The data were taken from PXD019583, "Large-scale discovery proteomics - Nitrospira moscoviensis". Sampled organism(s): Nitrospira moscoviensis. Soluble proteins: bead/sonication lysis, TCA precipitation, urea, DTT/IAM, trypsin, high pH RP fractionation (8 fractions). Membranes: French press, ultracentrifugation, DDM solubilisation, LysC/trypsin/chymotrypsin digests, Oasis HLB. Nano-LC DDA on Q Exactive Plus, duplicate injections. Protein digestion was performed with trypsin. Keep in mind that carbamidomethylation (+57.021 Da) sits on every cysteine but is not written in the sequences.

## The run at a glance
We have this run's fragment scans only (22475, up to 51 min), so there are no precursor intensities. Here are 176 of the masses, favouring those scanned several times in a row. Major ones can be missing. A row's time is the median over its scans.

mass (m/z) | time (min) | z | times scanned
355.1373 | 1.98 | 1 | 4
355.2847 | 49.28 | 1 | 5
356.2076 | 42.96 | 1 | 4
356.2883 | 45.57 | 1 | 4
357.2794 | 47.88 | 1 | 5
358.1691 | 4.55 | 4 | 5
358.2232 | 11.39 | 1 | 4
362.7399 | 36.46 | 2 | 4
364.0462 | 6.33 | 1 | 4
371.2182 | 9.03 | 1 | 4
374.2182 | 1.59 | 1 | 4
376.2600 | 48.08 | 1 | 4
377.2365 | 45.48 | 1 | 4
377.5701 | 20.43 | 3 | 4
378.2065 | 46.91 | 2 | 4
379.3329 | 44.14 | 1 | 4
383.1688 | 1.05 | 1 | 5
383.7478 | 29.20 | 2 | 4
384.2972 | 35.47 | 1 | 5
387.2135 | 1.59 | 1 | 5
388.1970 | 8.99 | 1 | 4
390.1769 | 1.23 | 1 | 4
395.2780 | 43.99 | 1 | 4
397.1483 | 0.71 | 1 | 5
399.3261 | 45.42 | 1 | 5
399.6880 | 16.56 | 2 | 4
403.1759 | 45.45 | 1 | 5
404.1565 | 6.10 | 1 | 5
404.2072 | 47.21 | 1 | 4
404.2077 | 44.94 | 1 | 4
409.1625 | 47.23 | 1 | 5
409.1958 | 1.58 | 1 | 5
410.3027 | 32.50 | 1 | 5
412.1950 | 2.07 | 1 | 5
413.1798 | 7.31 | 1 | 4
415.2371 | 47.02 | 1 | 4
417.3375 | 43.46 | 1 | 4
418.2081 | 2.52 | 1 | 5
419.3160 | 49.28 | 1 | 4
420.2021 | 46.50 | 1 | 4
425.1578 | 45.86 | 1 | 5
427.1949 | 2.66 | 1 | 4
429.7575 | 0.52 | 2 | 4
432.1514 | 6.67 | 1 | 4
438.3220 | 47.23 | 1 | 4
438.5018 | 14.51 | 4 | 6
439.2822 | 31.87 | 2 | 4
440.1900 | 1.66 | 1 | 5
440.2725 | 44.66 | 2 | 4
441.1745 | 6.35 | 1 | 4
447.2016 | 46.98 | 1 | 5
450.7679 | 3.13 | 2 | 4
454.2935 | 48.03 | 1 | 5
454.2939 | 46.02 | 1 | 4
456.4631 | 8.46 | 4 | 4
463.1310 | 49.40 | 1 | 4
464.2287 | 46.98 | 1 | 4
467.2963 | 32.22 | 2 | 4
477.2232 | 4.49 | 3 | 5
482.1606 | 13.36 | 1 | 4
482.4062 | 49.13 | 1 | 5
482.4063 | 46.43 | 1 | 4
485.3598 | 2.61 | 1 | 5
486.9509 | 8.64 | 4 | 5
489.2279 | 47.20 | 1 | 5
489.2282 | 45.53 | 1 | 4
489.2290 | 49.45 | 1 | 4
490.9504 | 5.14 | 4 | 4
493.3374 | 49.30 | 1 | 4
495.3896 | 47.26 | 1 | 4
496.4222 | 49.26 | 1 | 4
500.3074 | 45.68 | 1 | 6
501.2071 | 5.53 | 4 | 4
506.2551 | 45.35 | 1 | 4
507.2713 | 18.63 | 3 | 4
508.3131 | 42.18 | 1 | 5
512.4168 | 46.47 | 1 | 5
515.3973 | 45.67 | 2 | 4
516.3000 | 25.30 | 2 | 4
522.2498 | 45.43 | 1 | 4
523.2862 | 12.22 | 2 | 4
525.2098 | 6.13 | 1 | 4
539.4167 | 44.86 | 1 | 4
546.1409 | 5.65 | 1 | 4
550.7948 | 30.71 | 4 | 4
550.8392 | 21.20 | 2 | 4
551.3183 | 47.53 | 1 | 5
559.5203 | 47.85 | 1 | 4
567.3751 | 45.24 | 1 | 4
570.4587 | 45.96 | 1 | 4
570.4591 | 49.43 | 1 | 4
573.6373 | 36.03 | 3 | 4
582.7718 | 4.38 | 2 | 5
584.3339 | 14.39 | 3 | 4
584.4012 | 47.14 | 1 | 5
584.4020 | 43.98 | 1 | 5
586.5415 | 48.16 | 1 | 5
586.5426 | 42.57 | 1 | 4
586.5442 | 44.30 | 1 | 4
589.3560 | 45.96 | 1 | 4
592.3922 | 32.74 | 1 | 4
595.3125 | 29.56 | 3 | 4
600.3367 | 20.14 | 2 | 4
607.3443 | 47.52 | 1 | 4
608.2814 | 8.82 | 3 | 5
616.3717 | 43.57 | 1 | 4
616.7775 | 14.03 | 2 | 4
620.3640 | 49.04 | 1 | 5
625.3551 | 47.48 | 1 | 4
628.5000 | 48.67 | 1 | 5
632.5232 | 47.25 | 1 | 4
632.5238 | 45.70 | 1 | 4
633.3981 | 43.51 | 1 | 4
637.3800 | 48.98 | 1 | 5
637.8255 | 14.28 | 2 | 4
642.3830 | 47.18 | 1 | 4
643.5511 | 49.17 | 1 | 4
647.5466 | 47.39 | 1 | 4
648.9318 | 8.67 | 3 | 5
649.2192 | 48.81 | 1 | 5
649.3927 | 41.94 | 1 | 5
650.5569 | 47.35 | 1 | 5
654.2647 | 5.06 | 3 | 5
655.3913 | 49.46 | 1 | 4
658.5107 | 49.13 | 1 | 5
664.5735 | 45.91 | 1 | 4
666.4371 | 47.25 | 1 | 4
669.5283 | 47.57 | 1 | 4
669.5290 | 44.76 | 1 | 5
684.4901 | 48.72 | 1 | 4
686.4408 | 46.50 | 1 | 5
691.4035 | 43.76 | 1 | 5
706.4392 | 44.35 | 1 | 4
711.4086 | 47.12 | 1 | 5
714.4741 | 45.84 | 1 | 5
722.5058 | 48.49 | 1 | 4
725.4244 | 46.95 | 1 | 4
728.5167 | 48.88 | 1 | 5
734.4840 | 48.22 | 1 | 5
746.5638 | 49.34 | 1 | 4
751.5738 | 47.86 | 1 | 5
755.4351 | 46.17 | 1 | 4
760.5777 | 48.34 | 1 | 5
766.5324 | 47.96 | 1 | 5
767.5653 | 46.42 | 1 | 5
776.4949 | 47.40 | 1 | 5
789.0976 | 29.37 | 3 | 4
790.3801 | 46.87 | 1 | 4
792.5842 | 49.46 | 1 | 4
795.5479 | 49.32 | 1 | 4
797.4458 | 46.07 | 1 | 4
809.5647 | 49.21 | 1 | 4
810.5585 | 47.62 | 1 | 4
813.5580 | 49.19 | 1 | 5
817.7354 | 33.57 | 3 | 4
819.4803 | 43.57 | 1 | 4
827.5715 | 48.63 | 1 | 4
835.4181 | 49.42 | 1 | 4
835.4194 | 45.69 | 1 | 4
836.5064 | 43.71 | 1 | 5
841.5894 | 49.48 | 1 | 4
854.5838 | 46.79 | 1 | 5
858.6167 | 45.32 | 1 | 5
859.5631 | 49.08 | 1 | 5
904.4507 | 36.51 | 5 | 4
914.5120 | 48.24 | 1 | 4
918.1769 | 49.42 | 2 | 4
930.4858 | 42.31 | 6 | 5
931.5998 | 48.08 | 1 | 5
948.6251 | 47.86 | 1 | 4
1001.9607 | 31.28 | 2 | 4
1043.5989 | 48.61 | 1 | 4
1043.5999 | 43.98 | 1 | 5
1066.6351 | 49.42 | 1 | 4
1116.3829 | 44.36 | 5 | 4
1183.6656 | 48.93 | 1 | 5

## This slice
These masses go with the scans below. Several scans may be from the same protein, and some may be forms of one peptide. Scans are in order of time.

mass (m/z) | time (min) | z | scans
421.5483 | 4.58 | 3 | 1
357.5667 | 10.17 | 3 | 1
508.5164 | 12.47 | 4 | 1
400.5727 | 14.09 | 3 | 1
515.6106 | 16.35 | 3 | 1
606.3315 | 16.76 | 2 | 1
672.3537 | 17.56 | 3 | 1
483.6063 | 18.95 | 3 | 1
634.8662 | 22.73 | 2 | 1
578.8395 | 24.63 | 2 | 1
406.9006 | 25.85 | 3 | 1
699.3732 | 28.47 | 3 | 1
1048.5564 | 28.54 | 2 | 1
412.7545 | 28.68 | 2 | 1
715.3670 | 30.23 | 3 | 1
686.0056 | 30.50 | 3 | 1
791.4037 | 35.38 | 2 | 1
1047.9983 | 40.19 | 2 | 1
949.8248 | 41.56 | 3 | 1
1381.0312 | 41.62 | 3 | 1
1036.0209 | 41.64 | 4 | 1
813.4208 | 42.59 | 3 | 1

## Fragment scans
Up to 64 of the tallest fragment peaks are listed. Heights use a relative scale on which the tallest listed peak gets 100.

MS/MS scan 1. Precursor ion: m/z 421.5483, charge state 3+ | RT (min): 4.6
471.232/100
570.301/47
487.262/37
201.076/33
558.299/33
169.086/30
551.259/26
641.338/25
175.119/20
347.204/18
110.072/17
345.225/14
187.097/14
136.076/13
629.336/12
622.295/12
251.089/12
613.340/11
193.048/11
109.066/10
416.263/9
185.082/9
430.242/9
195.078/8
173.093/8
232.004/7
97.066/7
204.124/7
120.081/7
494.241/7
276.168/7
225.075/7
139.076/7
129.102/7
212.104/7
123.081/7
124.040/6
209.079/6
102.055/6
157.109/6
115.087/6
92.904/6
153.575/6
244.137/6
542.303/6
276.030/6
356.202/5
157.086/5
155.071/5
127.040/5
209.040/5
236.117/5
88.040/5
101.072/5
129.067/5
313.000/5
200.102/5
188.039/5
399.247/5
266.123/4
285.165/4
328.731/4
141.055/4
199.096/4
Top hit: RQADVAAGM(+15.99)ATR (0.99)
Peaks accounted for:
88.040: immonium D
101.072: immonium Q
157.109: y1-H2O+
175.119: y1+
200.102: internal AAG
236.117: b4++
276.168: y2+
285.165: b2+
347.204: y3+
356.202: b3+
430.242: y4-CH4SO+
471.232: b4+
487.262: y5-CH4SO+
494.241: y4+
542.303: a5+
551.259: y5+
558.299: y6-CH4SO+
570.301: b5+
613.340: a6+
622.295: y6+
629.336: y7-CH4SO+
641.338: b6+

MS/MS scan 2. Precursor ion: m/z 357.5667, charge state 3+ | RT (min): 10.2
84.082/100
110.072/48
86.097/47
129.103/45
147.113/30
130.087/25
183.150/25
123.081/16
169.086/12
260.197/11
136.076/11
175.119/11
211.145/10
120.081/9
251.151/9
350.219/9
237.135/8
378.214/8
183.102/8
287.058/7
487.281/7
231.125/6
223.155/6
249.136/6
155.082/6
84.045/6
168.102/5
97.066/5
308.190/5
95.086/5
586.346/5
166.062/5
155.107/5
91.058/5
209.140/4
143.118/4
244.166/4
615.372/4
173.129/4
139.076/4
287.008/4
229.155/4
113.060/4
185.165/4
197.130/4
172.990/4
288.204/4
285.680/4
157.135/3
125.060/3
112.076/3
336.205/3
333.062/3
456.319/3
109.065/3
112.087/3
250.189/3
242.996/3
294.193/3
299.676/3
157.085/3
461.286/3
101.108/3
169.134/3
Top hit: KHLVHVPLK (0.90)
Peaks accounted for:
84.082: immonium K-NH3
86.097: immonium L/I
101.108: a1+
110.072: immonium H
129.103: y1-H2O+
130.087: y1-NH3+
147.113: y1+
249.136: b2-NH3+
260.197: y2+
299.676: b5-NH3++
308.190: b5++
336.205: internal VHV
350.219: internal HLV
456.319: y4+
461.286: b4-NH3+
487.281: internal HLVH
615.372: b5+

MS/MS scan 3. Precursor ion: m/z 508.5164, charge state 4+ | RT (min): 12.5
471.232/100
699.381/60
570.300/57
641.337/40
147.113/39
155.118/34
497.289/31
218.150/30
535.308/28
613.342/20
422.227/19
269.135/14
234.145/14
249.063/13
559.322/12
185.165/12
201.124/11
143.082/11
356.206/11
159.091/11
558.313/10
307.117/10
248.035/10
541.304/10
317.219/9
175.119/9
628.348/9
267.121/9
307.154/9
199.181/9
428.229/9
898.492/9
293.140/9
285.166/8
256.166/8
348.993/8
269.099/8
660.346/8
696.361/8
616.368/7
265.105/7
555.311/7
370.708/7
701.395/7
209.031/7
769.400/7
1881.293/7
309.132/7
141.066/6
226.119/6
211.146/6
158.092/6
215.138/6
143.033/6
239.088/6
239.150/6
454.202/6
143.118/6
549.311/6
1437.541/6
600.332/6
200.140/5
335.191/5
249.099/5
Compared with scan 1, the neutral mass is about 768.41 Da heavier. The peaks in common include that scan's b2+, b3+, b4+, b5+ and b6+.
Top hit: RQADVAAGM(+15.99)ATRLDGGQVAK (0.99)
Peaks accounted for:
147.113: y1+
200.140: y2-H2O+
201.124: y2-NH3+
218.150: y2+
285.166: b2+
317.219: y3+
356.206: b3+
454.202: b4-NH3+
471.232: b4+
549.311: y11-H2O++
558.313: y11++
559.322: y6+
570.300: b5+
613.342: a6+
641.337: b6+
660.346: y13++
769.400: b8+

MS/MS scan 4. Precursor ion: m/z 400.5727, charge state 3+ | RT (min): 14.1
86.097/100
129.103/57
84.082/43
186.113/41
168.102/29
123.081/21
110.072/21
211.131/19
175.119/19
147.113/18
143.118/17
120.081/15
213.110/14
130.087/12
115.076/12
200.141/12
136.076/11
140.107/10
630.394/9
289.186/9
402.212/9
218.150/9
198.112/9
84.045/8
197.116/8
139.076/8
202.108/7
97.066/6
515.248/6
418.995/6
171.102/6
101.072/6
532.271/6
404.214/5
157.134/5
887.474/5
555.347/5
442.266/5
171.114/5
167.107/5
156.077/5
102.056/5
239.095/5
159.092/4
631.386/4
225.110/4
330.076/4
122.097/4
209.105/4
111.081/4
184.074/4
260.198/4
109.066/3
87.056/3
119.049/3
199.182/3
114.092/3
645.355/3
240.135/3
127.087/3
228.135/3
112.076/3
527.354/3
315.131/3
Top hit: IAKELIQDAAK (0.99)
Peaks accounted for:
84.045: immonium E-H2O
84.082: immonium K-NH3
86.097: immonium L/I
101.072: immonium Q
102.056: immonium E
129.103: y1-H2O+
130.087: y1-NH3+
147.113: y1+
157.134: a2+
200.141: y2-H2O+
218.150: y2+
289.186: y3+
315.131: internal QDA
404.214: y4+
442.266: b4+
515.248: y5-NH3+
527.354: a5+
532.271: y5+
555.347: b5+
645.355: y6+
887.474: y8+

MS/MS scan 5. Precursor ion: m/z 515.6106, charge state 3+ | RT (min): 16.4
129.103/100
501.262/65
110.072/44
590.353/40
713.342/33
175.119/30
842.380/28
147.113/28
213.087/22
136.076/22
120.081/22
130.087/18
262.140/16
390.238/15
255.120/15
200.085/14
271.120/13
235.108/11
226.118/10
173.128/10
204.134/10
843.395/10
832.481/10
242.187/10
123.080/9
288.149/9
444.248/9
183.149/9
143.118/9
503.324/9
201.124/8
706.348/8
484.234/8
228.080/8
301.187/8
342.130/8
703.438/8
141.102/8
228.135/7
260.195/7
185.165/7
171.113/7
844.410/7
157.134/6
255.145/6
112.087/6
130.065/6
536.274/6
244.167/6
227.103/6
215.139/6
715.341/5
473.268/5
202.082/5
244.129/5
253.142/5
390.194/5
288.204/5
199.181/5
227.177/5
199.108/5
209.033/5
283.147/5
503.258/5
Top hit: MRVNPDELSLKDK (0.99)
Peaks accounted for:
112.087: immonium R-NH3
129.103: y1-H2O+
130.087: y1-NH3+
147.113: y1+
244.129: y2-H2O+
262.140: y2+
271.120: b2-NH3+
288.149: b2+
342.130: internal PDE
390.238: y3+
444.248: internal SLKD
473.268: a4+
484.234: b4-NH3+
501.262: b4+
503.324: y4+
590.353: y5+
703.438: y6+
713.342: b6+
832.481: y7+
842.380: b7+

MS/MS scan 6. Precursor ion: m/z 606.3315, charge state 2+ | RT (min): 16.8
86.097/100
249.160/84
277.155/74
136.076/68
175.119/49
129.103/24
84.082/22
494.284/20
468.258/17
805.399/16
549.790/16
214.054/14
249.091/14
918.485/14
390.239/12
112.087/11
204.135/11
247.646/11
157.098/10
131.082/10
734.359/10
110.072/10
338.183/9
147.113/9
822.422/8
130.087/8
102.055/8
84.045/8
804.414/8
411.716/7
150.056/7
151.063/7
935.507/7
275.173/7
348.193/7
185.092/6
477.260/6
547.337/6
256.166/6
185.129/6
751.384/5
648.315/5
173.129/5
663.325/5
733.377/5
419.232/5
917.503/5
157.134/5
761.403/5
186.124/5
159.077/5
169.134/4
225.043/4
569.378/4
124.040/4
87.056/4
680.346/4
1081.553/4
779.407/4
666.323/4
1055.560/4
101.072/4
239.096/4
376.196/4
Top hit: IYLAAADYRR (0.98)
Peaks accounted for:
86.097: immonium L/I
112.087: immonium R-NH3
136.076: immonium Y
157.134: internal LA-CO
175.119: y1+
185.129: internal LA
249.160: a2+
256.166: internal LAA
277.155: b2+
348.193: internal YLA
376.196: y6++
390.239: b3+
411.716: y7++
419.232: internal YLAA
468.258: y8++
477.260: y3-NH3+
494.284: y3+
549.790: y9++
663.325: y5-NH3+
680.346: y5+
733.377: y6-H2O+
734.359: y6-NH3+
751.384: y6+
804.414: y7-H2O+
805.399: y7-NH3+
822.422: y7+
917.503: y8-H2O+
918.485: y8-NH3+
935.507: y8+
1081.553: y9-NH3+

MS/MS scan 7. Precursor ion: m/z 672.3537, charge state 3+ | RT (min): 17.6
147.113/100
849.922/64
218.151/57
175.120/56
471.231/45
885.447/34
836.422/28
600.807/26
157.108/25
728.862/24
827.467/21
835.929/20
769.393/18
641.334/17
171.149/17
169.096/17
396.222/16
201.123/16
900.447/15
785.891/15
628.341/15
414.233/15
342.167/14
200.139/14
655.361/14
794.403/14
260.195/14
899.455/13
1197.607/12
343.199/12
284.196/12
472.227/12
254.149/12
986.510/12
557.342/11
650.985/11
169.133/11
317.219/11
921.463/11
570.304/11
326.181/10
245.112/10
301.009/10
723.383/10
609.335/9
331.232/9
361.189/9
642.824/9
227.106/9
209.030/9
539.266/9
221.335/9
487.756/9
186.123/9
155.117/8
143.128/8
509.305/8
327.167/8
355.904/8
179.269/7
Against scan 3, the neutral mass is about 16.00 Da lighter. Recurring here: scan 3's b4+, b5+, b6+, b8+, y1+, y2+ and y3+.
Top hit: RQADVAAGMATRLDGGQVAK (0.99)
Peaks accounted for:
147.113: y1+
200.139: y2-H2O+
201.123: y2-NH3+
218.151: y2+
317.219: y3+
471.231: b4+
570.304: b5+
641.334: b6+
723.383: y15++
728.862: b14++
769.393: b8+
785.891: b16++
849.922: b17++
899.455: b18++
900.447: b9+
921.463: y19-NH3++

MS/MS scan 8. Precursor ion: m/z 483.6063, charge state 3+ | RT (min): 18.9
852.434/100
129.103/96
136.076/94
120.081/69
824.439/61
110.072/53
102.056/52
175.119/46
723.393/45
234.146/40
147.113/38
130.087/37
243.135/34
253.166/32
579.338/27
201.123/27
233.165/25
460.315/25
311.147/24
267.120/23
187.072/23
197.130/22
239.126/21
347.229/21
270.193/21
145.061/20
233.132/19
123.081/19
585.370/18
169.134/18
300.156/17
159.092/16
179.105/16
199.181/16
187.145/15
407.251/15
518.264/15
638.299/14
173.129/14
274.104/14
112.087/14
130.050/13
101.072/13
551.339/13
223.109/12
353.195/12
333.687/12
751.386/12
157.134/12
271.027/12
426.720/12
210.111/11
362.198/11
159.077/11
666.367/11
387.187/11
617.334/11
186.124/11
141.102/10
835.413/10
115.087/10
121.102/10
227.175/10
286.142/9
Top hit: M(+15.99)IKEVSGDILLSK (0.90)
Peaks accounted for:
102.056: immonium E
129.103: y1-H2O+
130.087: y1-NH3+
147.113: y1+
197.130: b2-CH4SO+
233.132: a2+
234.146: y2+
347.229: y3+
460.315: y4+
518.264: b4+
617.334: b5+

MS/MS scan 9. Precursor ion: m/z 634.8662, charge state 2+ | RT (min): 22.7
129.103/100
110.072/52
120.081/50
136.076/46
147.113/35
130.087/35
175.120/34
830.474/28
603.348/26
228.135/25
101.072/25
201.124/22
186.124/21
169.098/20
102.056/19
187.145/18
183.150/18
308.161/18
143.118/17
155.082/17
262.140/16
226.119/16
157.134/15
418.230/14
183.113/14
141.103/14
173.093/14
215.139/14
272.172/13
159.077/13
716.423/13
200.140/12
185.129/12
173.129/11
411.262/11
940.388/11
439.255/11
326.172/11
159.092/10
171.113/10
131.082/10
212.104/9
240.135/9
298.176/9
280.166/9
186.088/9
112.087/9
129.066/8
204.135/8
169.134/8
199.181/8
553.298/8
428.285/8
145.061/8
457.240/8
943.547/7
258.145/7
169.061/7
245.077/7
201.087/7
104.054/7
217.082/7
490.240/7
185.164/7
Top hit: no peptide assigned

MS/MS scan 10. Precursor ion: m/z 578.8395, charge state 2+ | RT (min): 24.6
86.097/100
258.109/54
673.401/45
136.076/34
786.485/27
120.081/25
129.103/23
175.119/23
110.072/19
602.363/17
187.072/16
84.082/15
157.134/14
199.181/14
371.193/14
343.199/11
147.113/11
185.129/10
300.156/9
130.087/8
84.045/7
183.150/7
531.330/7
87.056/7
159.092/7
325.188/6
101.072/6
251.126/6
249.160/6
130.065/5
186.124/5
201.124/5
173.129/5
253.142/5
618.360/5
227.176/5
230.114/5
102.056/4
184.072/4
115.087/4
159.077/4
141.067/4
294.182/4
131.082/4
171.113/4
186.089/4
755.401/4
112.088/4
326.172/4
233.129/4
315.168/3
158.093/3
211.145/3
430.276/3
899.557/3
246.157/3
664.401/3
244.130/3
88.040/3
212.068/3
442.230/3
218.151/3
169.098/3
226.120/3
Top hit: ADALIAATALAR (0.99)
Peaks accounted for:
86.097: immonium L/I
88.040: immonium D
112.088: immonium R-NH3
157.134: internal AL-CO
158.093: y1-NH3+
159.077: a2+
175.119: y1+
185.129: internal AL
187.072: b2+
199.181: internal LI-CO
226.120: internal AAT-H2O
227.176: internal LI
230.114: a3+
244.130: internal AAT
246.157: y2+
258.109: b3+
300.156: internal DAL
315.168: internal AATA
343.199: a4+
371.193: b4+
430.276: y4+
531.330: y5+
602.363: y6+
673.401: y7+
786.485: y8+

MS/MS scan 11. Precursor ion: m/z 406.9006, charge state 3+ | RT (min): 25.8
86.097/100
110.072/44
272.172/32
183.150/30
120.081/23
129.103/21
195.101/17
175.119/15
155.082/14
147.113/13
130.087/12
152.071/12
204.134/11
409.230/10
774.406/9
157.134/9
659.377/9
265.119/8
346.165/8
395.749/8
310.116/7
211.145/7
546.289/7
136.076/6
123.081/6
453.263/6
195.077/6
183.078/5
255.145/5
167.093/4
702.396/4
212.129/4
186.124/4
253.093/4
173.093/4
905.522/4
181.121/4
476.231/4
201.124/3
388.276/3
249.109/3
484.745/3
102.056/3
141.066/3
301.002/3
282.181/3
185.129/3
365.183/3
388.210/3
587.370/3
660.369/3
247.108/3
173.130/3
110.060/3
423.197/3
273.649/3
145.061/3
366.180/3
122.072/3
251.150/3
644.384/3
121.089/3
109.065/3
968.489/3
Top hit: TLIM(+15.99)ALGTGIGR (0.40); else EALDGFRLLGK (0.35); else anything else (0.25)
More than one peptide fits the precursor and some of the fragments.
Peaks accounted for, taking the likeliest candidate:
86.097: immonium L/I
175.119: y1+
546.289: b5+
659.377: b6+

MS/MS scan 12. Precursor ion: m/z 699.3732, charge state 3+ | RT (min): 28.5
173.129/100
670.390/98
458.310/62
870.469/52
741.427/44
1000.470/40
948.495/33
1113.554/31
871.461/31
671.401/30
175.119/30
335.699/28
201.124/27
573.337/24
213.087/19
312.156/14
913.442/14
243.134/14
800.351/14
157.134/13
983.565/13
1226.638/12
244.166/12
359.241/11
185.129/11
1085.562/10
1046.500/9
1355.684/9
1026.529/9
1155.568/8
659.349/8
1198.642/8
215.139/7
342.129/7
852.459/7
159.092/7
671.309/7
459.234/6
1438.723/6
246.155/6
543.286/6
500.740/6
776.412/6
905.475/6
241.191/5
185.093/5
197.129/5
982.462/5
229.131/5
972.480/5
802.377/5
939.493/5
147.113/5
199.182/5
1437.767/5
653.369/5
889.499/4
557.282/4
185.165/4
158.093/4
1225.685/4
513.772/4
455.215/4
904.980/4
Top hit: SLSSQRPDELLEAPDVLAR (0.99)
Peaks accounted for:
157.134: internal LA-CO
158.093: y1-NH3+
173.129: a2+
175.119: y1+
185.093: internal PD-CO
185.129: internal LA
201.124: b2+
213.087: internal PD
215.139: internal EL-CO
229.131: y2-NH3+
243.134: internal EL
246.155: y2+
312.156: internal PDV
335.699: y6++
342.129: internal PDE
359.241: y3+
455.215: internal PDEL
458.310: y4+
459.234: internal SSQR
500.740: b9++
557.282: b10++
573.337: y5+
653.369: y6-NH3+
659.349: b6+
670.390: y6+
741.427: y7+
852.459: y8-H2O+
870.469: y8+
904.980: y16++
905.475: y16++ isotope
939.493: y17-H2O++
948.495: y17++
972.480: a9+
982.462: b9-H2O+
1000.470: b9+
1085.562: a10+
1113.554: b10+
1198.642: a11+
1225.685: y11+
1226.638: b11+
1355.684: b12+
1437.767: y13+

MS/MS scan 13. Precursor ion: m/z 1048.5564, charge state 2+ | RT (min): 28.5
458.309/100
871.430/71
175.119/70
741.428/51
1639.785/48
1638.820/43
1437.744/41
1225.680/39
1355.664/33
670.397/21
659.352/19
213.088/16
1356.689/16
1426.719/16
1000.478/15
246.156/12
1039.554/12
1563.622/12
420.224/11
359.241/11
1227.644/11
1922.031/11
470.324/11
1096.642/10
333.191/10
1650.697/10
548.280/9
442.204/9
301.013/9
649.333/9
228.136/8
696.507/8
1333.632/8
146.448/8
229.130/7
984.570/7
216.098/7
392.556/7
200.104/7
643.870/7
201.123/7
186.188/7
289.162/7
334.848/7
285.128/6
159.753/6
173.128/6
The same neutral mass as scan 12, in a different charge state and at about the same time. Recurring here: scan 12's y1+, y2+, y3+, y4+, y6+, y7+, y11+ and y13+.
Top hit: SLSSQRPDELLEAPDVLAR (0.99)
Peaks accounted for:
173.128: a2+
175.119: y1+
201.123: b2+
213.088: internal PD
216.098: internal SQ
229.130: y2-NH3+
246.156: y2+
359.241: y3+
458.309: y4+
548.280: b10-H2O++
659.352: b6+
670.397: y6+
741.428: y7+
871.430: b8+
1000.478: b9+
1039.554: precursor-H2O++
1096.642: y10+
1225.680: y11+
1355.664: b12+
1426.719: b13+
1437.744: y13+
1638.820: b15+

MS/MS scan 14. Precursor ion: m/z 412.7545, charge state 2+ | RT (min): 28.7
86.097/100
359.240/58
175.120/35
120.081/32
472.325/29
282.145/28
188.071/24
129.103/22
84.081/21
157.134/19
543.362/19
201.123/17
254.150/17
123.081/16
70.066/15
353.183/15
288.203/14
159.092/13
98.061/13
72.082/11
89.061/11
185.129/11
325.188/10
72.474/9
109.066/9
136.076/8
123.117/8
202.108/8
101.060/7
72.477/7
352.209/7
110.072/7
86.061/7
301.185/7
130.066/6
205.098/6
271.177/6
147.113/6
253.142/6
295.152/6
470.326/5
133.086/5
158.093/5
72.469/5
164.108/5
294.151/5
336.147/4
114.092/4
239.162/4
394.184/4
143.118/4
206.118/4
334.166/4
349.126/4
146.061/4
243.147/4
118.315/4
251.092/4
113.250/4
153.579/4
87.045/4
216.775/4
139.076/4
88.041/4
Top hit: (-17.03)-QGLALALR (0.99)
Peaks accounted for:
86.097: immonium L/I
157.134: internal LA-CO
158.093: y1-NH3+
175.120: y1+
185.129: internal LA
254.150: a3+
271.177: y2-NH3+
282.145: b3+
288.203: y2+
325.188: a4+
353.183: b4+
359.240: y3+
472.325: y4+
543.362: y5+

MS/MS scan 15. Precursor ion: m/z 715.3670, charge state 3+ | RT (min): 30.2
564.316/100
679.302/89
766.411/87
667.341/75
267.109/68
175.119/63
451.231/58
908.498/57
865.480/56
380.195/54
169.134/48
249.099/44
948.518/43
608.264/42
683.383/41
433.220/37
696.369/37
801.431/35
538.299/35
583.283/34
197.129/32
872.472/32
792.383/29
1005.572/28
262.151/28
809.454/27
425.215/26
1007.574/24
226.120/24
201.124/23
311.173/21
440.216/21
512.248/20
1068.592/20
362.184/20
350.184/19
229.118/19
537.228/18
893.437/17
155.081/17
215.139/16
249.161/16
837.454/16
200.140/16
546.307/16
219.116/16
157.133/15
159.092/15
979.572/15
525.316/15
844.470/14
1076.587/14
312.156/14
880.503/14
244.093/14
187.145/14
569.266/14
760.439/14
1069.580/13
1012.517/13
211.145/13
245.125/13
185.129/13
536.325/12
Top hit: NIDRIAPGAVEDTLAACMAR (0.90)
Peaks accounted for:
175.119: y1+
200.140: a2+
226.120: internal APG
537.228: y4+
569.266: y10++
608.264: y5+
679.302: y6+
683.383: b6+
792.383: y7+
837.454: b8+
880.503: a9+
893.437: y8+
908.498: b9+
979.572: a10+
1007.574: b10+
Likely also present: EHIALPVNEQM(+15.99)VVELYSR [z=3] - y2+ 262.151, b2+ 267.109, b3+ 380.195, y3+ 425.215, b4+ 451.231, y4+ 538.299, b5+ 564.316, y5+ 667.341, b7+ 760.439, y6+ 766.411, y7+ 865.480, y8+ 1012.517

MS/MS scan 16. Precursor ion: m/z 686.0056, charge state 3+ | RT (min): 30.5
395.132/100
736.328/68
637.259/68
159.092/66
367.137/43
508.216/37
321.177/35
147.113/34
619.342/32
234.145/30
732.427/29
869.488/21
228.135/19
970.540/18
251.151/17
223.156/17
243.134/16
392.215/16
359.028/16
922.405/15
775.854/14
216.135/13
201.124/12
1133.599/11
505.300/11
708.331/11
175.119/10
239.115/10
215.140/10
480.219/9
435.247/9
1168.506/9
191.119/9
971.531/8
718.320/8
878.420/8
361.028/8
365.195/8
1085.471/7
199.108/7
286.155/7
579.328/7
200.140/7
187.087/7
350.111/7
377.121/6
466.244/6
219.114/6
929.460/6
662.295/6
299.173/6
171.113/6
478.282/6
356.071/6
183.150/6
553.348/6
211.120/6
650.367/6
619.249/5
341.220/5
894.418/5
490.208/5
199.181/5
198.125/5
Top hit: none found

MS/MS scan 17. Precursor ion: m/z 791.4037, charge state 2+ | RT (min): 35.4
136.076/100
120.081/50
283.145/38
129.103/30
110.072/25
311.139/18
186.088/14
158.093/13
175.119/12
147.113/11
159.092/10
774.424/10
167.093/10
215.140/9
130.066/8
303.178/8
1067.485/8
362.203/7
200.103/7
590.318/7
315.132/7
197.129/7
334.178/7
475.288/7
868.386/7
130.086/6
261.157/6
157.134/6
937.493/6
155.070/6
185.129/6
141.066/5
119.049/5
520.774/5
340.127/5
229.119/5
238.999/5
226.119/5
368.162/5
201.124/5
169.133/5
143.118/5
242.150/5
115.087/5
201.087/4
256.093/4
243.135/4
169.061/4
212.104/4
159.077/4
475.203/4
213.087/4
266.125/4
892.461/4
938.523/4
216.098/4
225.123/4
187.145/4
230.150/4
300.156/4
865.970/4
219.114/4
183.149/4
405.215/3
Top hit: YFYGLYAIDLTNK as its M+1 isotope (0.99)
Peaks accounted for:
120.081: immonium F
129.103: y1-H2O+
130.086: y1-NH3+
136.076: immonium Y
147.113: y1+
157.134: internal AI-CO
185.129: internal AI
187.145: internal LT-CO
197.129: internal LT-H2O
201.124: internal ID-CO
215.140: internal LT
216.098: internal TN
229.119: internal ID
261.157: y2+
283.145: a2+
300.156: internal AID
311.139: b2+
334.178: internal YGL
362.203: y3+
368.162: internal FYG
405.215: internal GLYA
475.288: y4+
590.318: y5+
774.424: y7+
937.493: y8+

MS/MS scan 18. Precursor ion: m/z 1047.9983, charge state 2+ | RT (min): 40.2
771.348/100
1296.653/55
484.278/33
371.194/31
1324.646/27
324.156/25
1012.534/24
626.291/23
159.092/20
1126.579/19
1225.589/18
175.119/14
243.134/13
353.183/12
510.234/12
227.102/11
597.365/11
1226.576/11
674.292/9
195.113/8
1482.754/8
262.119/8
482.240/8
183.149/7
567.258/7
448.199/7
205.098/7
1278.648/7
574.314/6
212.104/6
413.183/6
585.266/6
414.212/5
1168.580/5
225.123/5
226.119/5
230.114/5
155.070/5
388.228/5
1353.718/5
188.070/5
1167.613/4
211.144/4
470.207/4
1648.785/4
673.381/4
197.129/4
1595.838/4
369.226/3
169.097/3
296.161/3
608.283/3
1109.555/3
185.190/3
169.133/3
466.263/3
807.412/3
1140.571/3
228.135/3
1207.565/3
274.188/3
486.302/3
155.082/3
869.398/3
Top hit: EQRPDGWWLGVPPEWGW (0.99)
Peaks accounted for:
159.092: immonium W
205.098: y1+
230.114: a2+
262.119: y2+
324.156: internal PPE
413.183: internal PEW
414.212: b3+
448.199: y3+
470.207: internal PEWG
510.234: internal PPEW
567.258: internal PPEWG
608.283: b5-H2O+
626.291: b5+
674.292: y5+
771.348: y6+
869.398: b7+
1207.565: b10-H2O+
1225.589: b10+
1296.653: a11+
1324.646: b11+

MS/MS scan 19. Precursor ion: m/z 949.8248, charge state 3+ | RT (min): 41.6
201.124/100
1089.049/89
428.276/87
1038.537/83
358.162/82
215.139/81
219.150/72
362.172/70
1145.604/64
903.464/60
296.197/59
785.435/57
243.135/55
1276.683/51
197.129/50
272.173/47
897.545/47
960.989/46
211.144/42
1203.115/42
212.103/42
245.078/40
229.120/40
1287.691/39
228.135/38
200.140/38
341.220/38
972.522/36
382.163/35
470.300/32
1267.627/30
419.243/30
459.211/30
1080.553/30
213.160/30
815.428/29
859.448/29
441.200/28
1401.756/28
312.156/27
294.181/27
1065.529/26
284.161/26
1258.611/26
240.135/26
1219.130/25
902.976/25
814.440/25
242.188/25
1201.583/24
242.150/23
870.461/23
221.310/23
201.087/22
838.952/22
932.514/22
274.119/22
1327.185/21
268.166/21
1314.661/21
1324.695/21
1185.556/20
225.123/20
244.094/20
Top hit: VTLEDLTGVDEIFTILMGDEVEPRR (0.90)
Peaks accounted for:
201.124: b2+
296.197: b3-H2O+
358.162: internal LED
428.276: y3+
459.211: internal TLED
785.435: y6+
902.976: y15++
1038.537: y18++
1080.553: y19-NH3++
1089.049: y19++
1145.604: y20++
1201.583: y10+
1203.115: y21++
1258.611: y22-H2O++
1267.627: y22++
1314.661: y11+

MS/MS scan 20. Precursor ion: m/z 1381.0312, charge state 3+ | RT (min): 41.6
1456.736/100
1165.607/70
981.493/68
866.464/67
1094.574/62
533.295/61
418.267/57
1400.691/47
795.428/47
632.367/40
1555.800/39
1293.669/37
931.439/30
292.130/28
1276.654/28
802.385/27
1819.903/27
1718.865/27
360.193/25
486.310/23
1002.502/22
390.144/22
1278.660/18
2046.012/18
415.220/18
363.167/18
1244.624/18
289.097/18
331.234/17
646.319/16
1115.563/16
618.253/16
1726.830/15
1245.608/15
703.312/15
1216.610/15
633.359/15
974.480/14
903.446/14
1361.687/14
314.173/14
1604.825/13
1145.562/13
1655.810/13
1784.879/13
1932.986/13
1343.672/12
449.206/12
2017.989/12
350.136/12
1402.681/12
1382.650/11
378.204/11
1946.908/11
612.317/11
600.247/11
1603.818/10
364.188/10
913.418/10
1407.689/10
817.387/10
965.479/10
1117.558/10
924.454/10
Top hit: AIETCQVELAERPSAAGYVYLTYVYQALDAYVDSLAK (0.99)
Peaks accounted for:
289.097: internal CQ
292.130: internal YQ
314.173: b3+
331.234: y3+
350.136: internal DAY
360.193: internal YLT-H2O
363.167: internal YQA
364.188: internal TYV
378.204: internal YLT
390.144: internal TCQ
415.220: b4+
418.267: y4+
449.206: internal DAYV
533.295: y5+
632.367: y6+
703.312: b6+
795.428: y7+
802.385: b7+
866.464: y8+
913.418: b8-H2O+
981.493: y9+
1094.574: y10+
1165.607: y11+
1276.654: y12-NH3+
1293.669: y12+
1400.691: b12+
1456.736: y13+
1555.800: y14+
1655.810: b15+
1718.865: y15+
1726.830: b16+
1819.903: y16+
1932.986: y17+
1946.908: b18+
2046.012: b19+

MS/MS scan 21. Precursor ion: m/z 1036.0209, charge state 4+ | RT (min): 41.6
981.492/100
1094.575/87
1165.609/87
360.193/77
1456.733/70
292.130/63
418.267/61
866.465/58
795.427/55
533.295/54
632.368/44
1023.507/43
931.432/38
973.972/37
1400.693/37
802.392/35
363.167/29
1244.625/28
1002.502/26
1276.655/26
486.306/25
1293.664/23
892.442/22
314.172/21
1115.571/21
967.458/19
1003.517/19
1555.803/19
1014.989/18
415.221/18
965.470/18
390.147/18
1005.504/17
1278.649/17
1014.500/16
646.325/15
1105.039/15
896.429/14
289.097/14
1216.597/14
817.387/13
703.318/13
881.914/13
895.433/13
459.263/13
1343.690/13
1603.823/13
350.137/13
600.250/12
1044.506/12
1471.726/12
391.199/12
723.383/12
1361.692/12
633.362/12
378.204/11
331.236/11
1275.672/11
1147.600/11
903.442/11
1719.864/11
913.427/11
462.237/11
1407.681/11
The same neutral mass as scan 20, in a different charge state and at about the same time. Recurring here: scan 20's y7+, y8+, y9+, y10+, y11+, y12+, y13+ and y14+.
Top hit: AIETCQVELAERPSAAGYVYLTYVYQALDAYVDSLAK (0.99)
Peaks accounted for:
289.097: internal CQ
292.130: internal YQ
314.172: b3+
331.236: y3+
350.137: internal DAY
360.193: internal YLT-H2O
363.167: internal YQA
378.204: internal YLT
390.147: internal TCQ
391.199: internal VYQ
415.221: b4+
418.267: y4+
462.237: internal VYQA
533.295: y5+
632.368: y6+
703.318: b6+
795.427: y7+
802.392: b7+
866.465: y8+
892.442: b17++
931.432: b8+
965.470: b18-NH3++
973.972: b18++
981.492: y9+
1014.500: b19-H2O++
1014.989: b19-NH3++
1023.507: b19++
1044.506: b9+
1094.575: y10+
1105.039: b20++
1147.600: y11-H2O+
1165.609: y11+
1275.672: y12-H2O+
1276.655: y34+++
1293.664: y12+
1400.693: b12+
1456.733: y13+
1555.803: y14+
1719.864: y31++

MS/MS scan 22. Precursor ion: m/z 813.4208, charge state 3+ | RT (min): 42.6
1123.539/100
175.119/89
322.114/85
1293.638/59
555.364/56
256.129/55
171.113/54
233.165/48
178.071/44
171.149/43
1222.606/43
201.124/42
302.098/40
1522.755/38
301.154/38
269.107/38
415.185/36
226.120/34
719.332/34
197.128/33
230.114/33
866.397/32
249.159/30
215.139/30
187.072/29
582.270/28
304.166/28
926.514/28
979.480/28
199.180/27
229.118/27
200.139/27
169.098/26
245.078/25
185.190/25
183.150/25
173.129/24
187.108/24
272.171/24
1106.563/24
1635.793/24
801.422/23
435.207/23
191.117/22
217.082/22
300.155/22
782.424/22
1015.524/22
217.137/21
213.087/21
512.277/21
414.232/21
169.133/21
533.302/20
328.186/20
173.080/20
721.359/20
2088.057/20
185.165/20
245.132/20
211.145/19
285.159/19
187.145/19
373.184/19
Top hit: IGEDLSSVLTQAVGSLFHFMER as its M+2 isotope (0.99)
Peaks accounted for:
171.113: b2+
175.119: y1+
300.155: b3+
301.154: internal TQA
302.098: internal GED
304.166: y2+
414.232: internal LTQA
415.185: b4+
435.207: y3+
582.270: y4+
719.332: y5+
866.397: y6+
979.480: y7+
1015.524: b10+
1123.539: y9+
1222.606: y10+
1293.638: y11+
1522.755: y13+

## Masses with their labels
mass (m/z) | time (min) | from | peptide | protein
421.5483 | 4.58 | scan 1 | RQADVAAGM(+15.99)ATR | Lipoprotein (A0A0K2GA76)
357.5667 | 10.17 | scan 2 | KHLVHVPLK | rpsE
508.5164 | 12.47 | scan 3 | RQADVAAGM(+15.99)ATRLDGGQVAK | Lipoprotein (A0A0K2GA76)
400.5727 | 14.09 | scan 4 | IAKELIQDAAK | Lipoprotein (A0A0K2GA76)
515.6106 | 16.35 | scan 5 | MRVNPDELSLKDK | rpsE
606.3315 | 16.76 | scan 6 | IYLAAADYRR | Lipoprotein (A0A0K2GA76)
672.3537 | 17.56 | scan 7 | RQADVAAGMATRLDGGQVAK | Lipoprotein (A0A0K2GA76)
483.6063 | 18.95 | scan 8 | M(+15.99)IKEVSGDILLSK | Appr-1-p processing enzyme family protein (A0A0K2G7B8)
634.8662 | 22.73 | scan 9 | unknown | -
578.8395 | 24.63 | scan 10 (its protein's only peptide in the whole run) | ADALIAATALAR | vapC (rests on one peptide)
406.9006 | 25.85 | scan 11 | TLIM(+15.99)ALGTGIGR (only a guess) | gyrB, if the peptide is right
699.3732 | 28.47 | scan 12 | SLSSQRPDELLEAPDVLAR | Lipoprotein (A0A0K2GA76)
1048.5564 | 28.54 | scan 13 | SLSSQRPDELLEAPDVLAR | Lipoprotein (A0A0K2GA76)
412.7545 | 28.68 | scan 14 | (-17.03)-QGLALALR | Appr-1-p processing enzyme family protein (A0A0K2G7B8)
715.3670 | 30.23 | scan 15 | NIDRIAPGAVEDTLAACMAR | Lipoprotein (A0A0K2GHH9)
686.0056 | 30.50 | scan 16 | unknown | -
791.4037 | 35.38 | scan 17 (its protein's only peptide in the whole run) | YFYGLYAIDLTNK as its M+1 isotope | Putative NiFe hydrogenase large subunit (A0A088NAA0) (rests on one peptide)
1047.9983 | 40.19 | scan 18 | EQRPDGWWLGVPPEWGW | Lipoprotein (A0A0K2GA76)
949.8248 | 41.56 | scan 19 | VTLEDLTGVDEIFTILMGDEVEPRR | gyrB
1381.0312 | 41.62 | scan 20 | AIETCQVELAERPSAAGYVYLTYVYQALDAYVDSLAK | Lipoprotein (A0A0K2GA76)
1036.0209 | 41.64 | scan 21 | AIETCQVELAERPSAAGYVYLTYVYQALDAYVDSLAK | Lipoprotein (A0A0K2GA76)
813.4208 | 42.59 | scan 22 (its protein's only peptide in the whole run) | IGEDLSSVLTQAVGSLFHFMER as its M+2 isotope | Glycosyl transferase, family 2 (A0A0K2GHC9) (rests on one peptide)

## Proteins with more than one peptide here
- Scans 1, 3, 4, 6, 7, 12, 13, 18, 20 and 21: 7 peptides of Lipoprotein (NITMOv2_1444, A0A0K2GA76). These scans cover residues 44-90, 103-152 and 162-178 of its 178 residues.
- Scans 2 and 5: 2 peptides of Small ribosomal subunit protein uS5 (rpsE, A0A0K2G9K2). These scans cover residues 1-13 and 68-76 of its 169 residues.
- Scans 8 and 14: 2 peptides of Appr-1-p processing enzyme family protein (NITMOv2_0033, A0A0K2G7B8). These scans cover residues 1-13 and 29-36 of its 161 residues.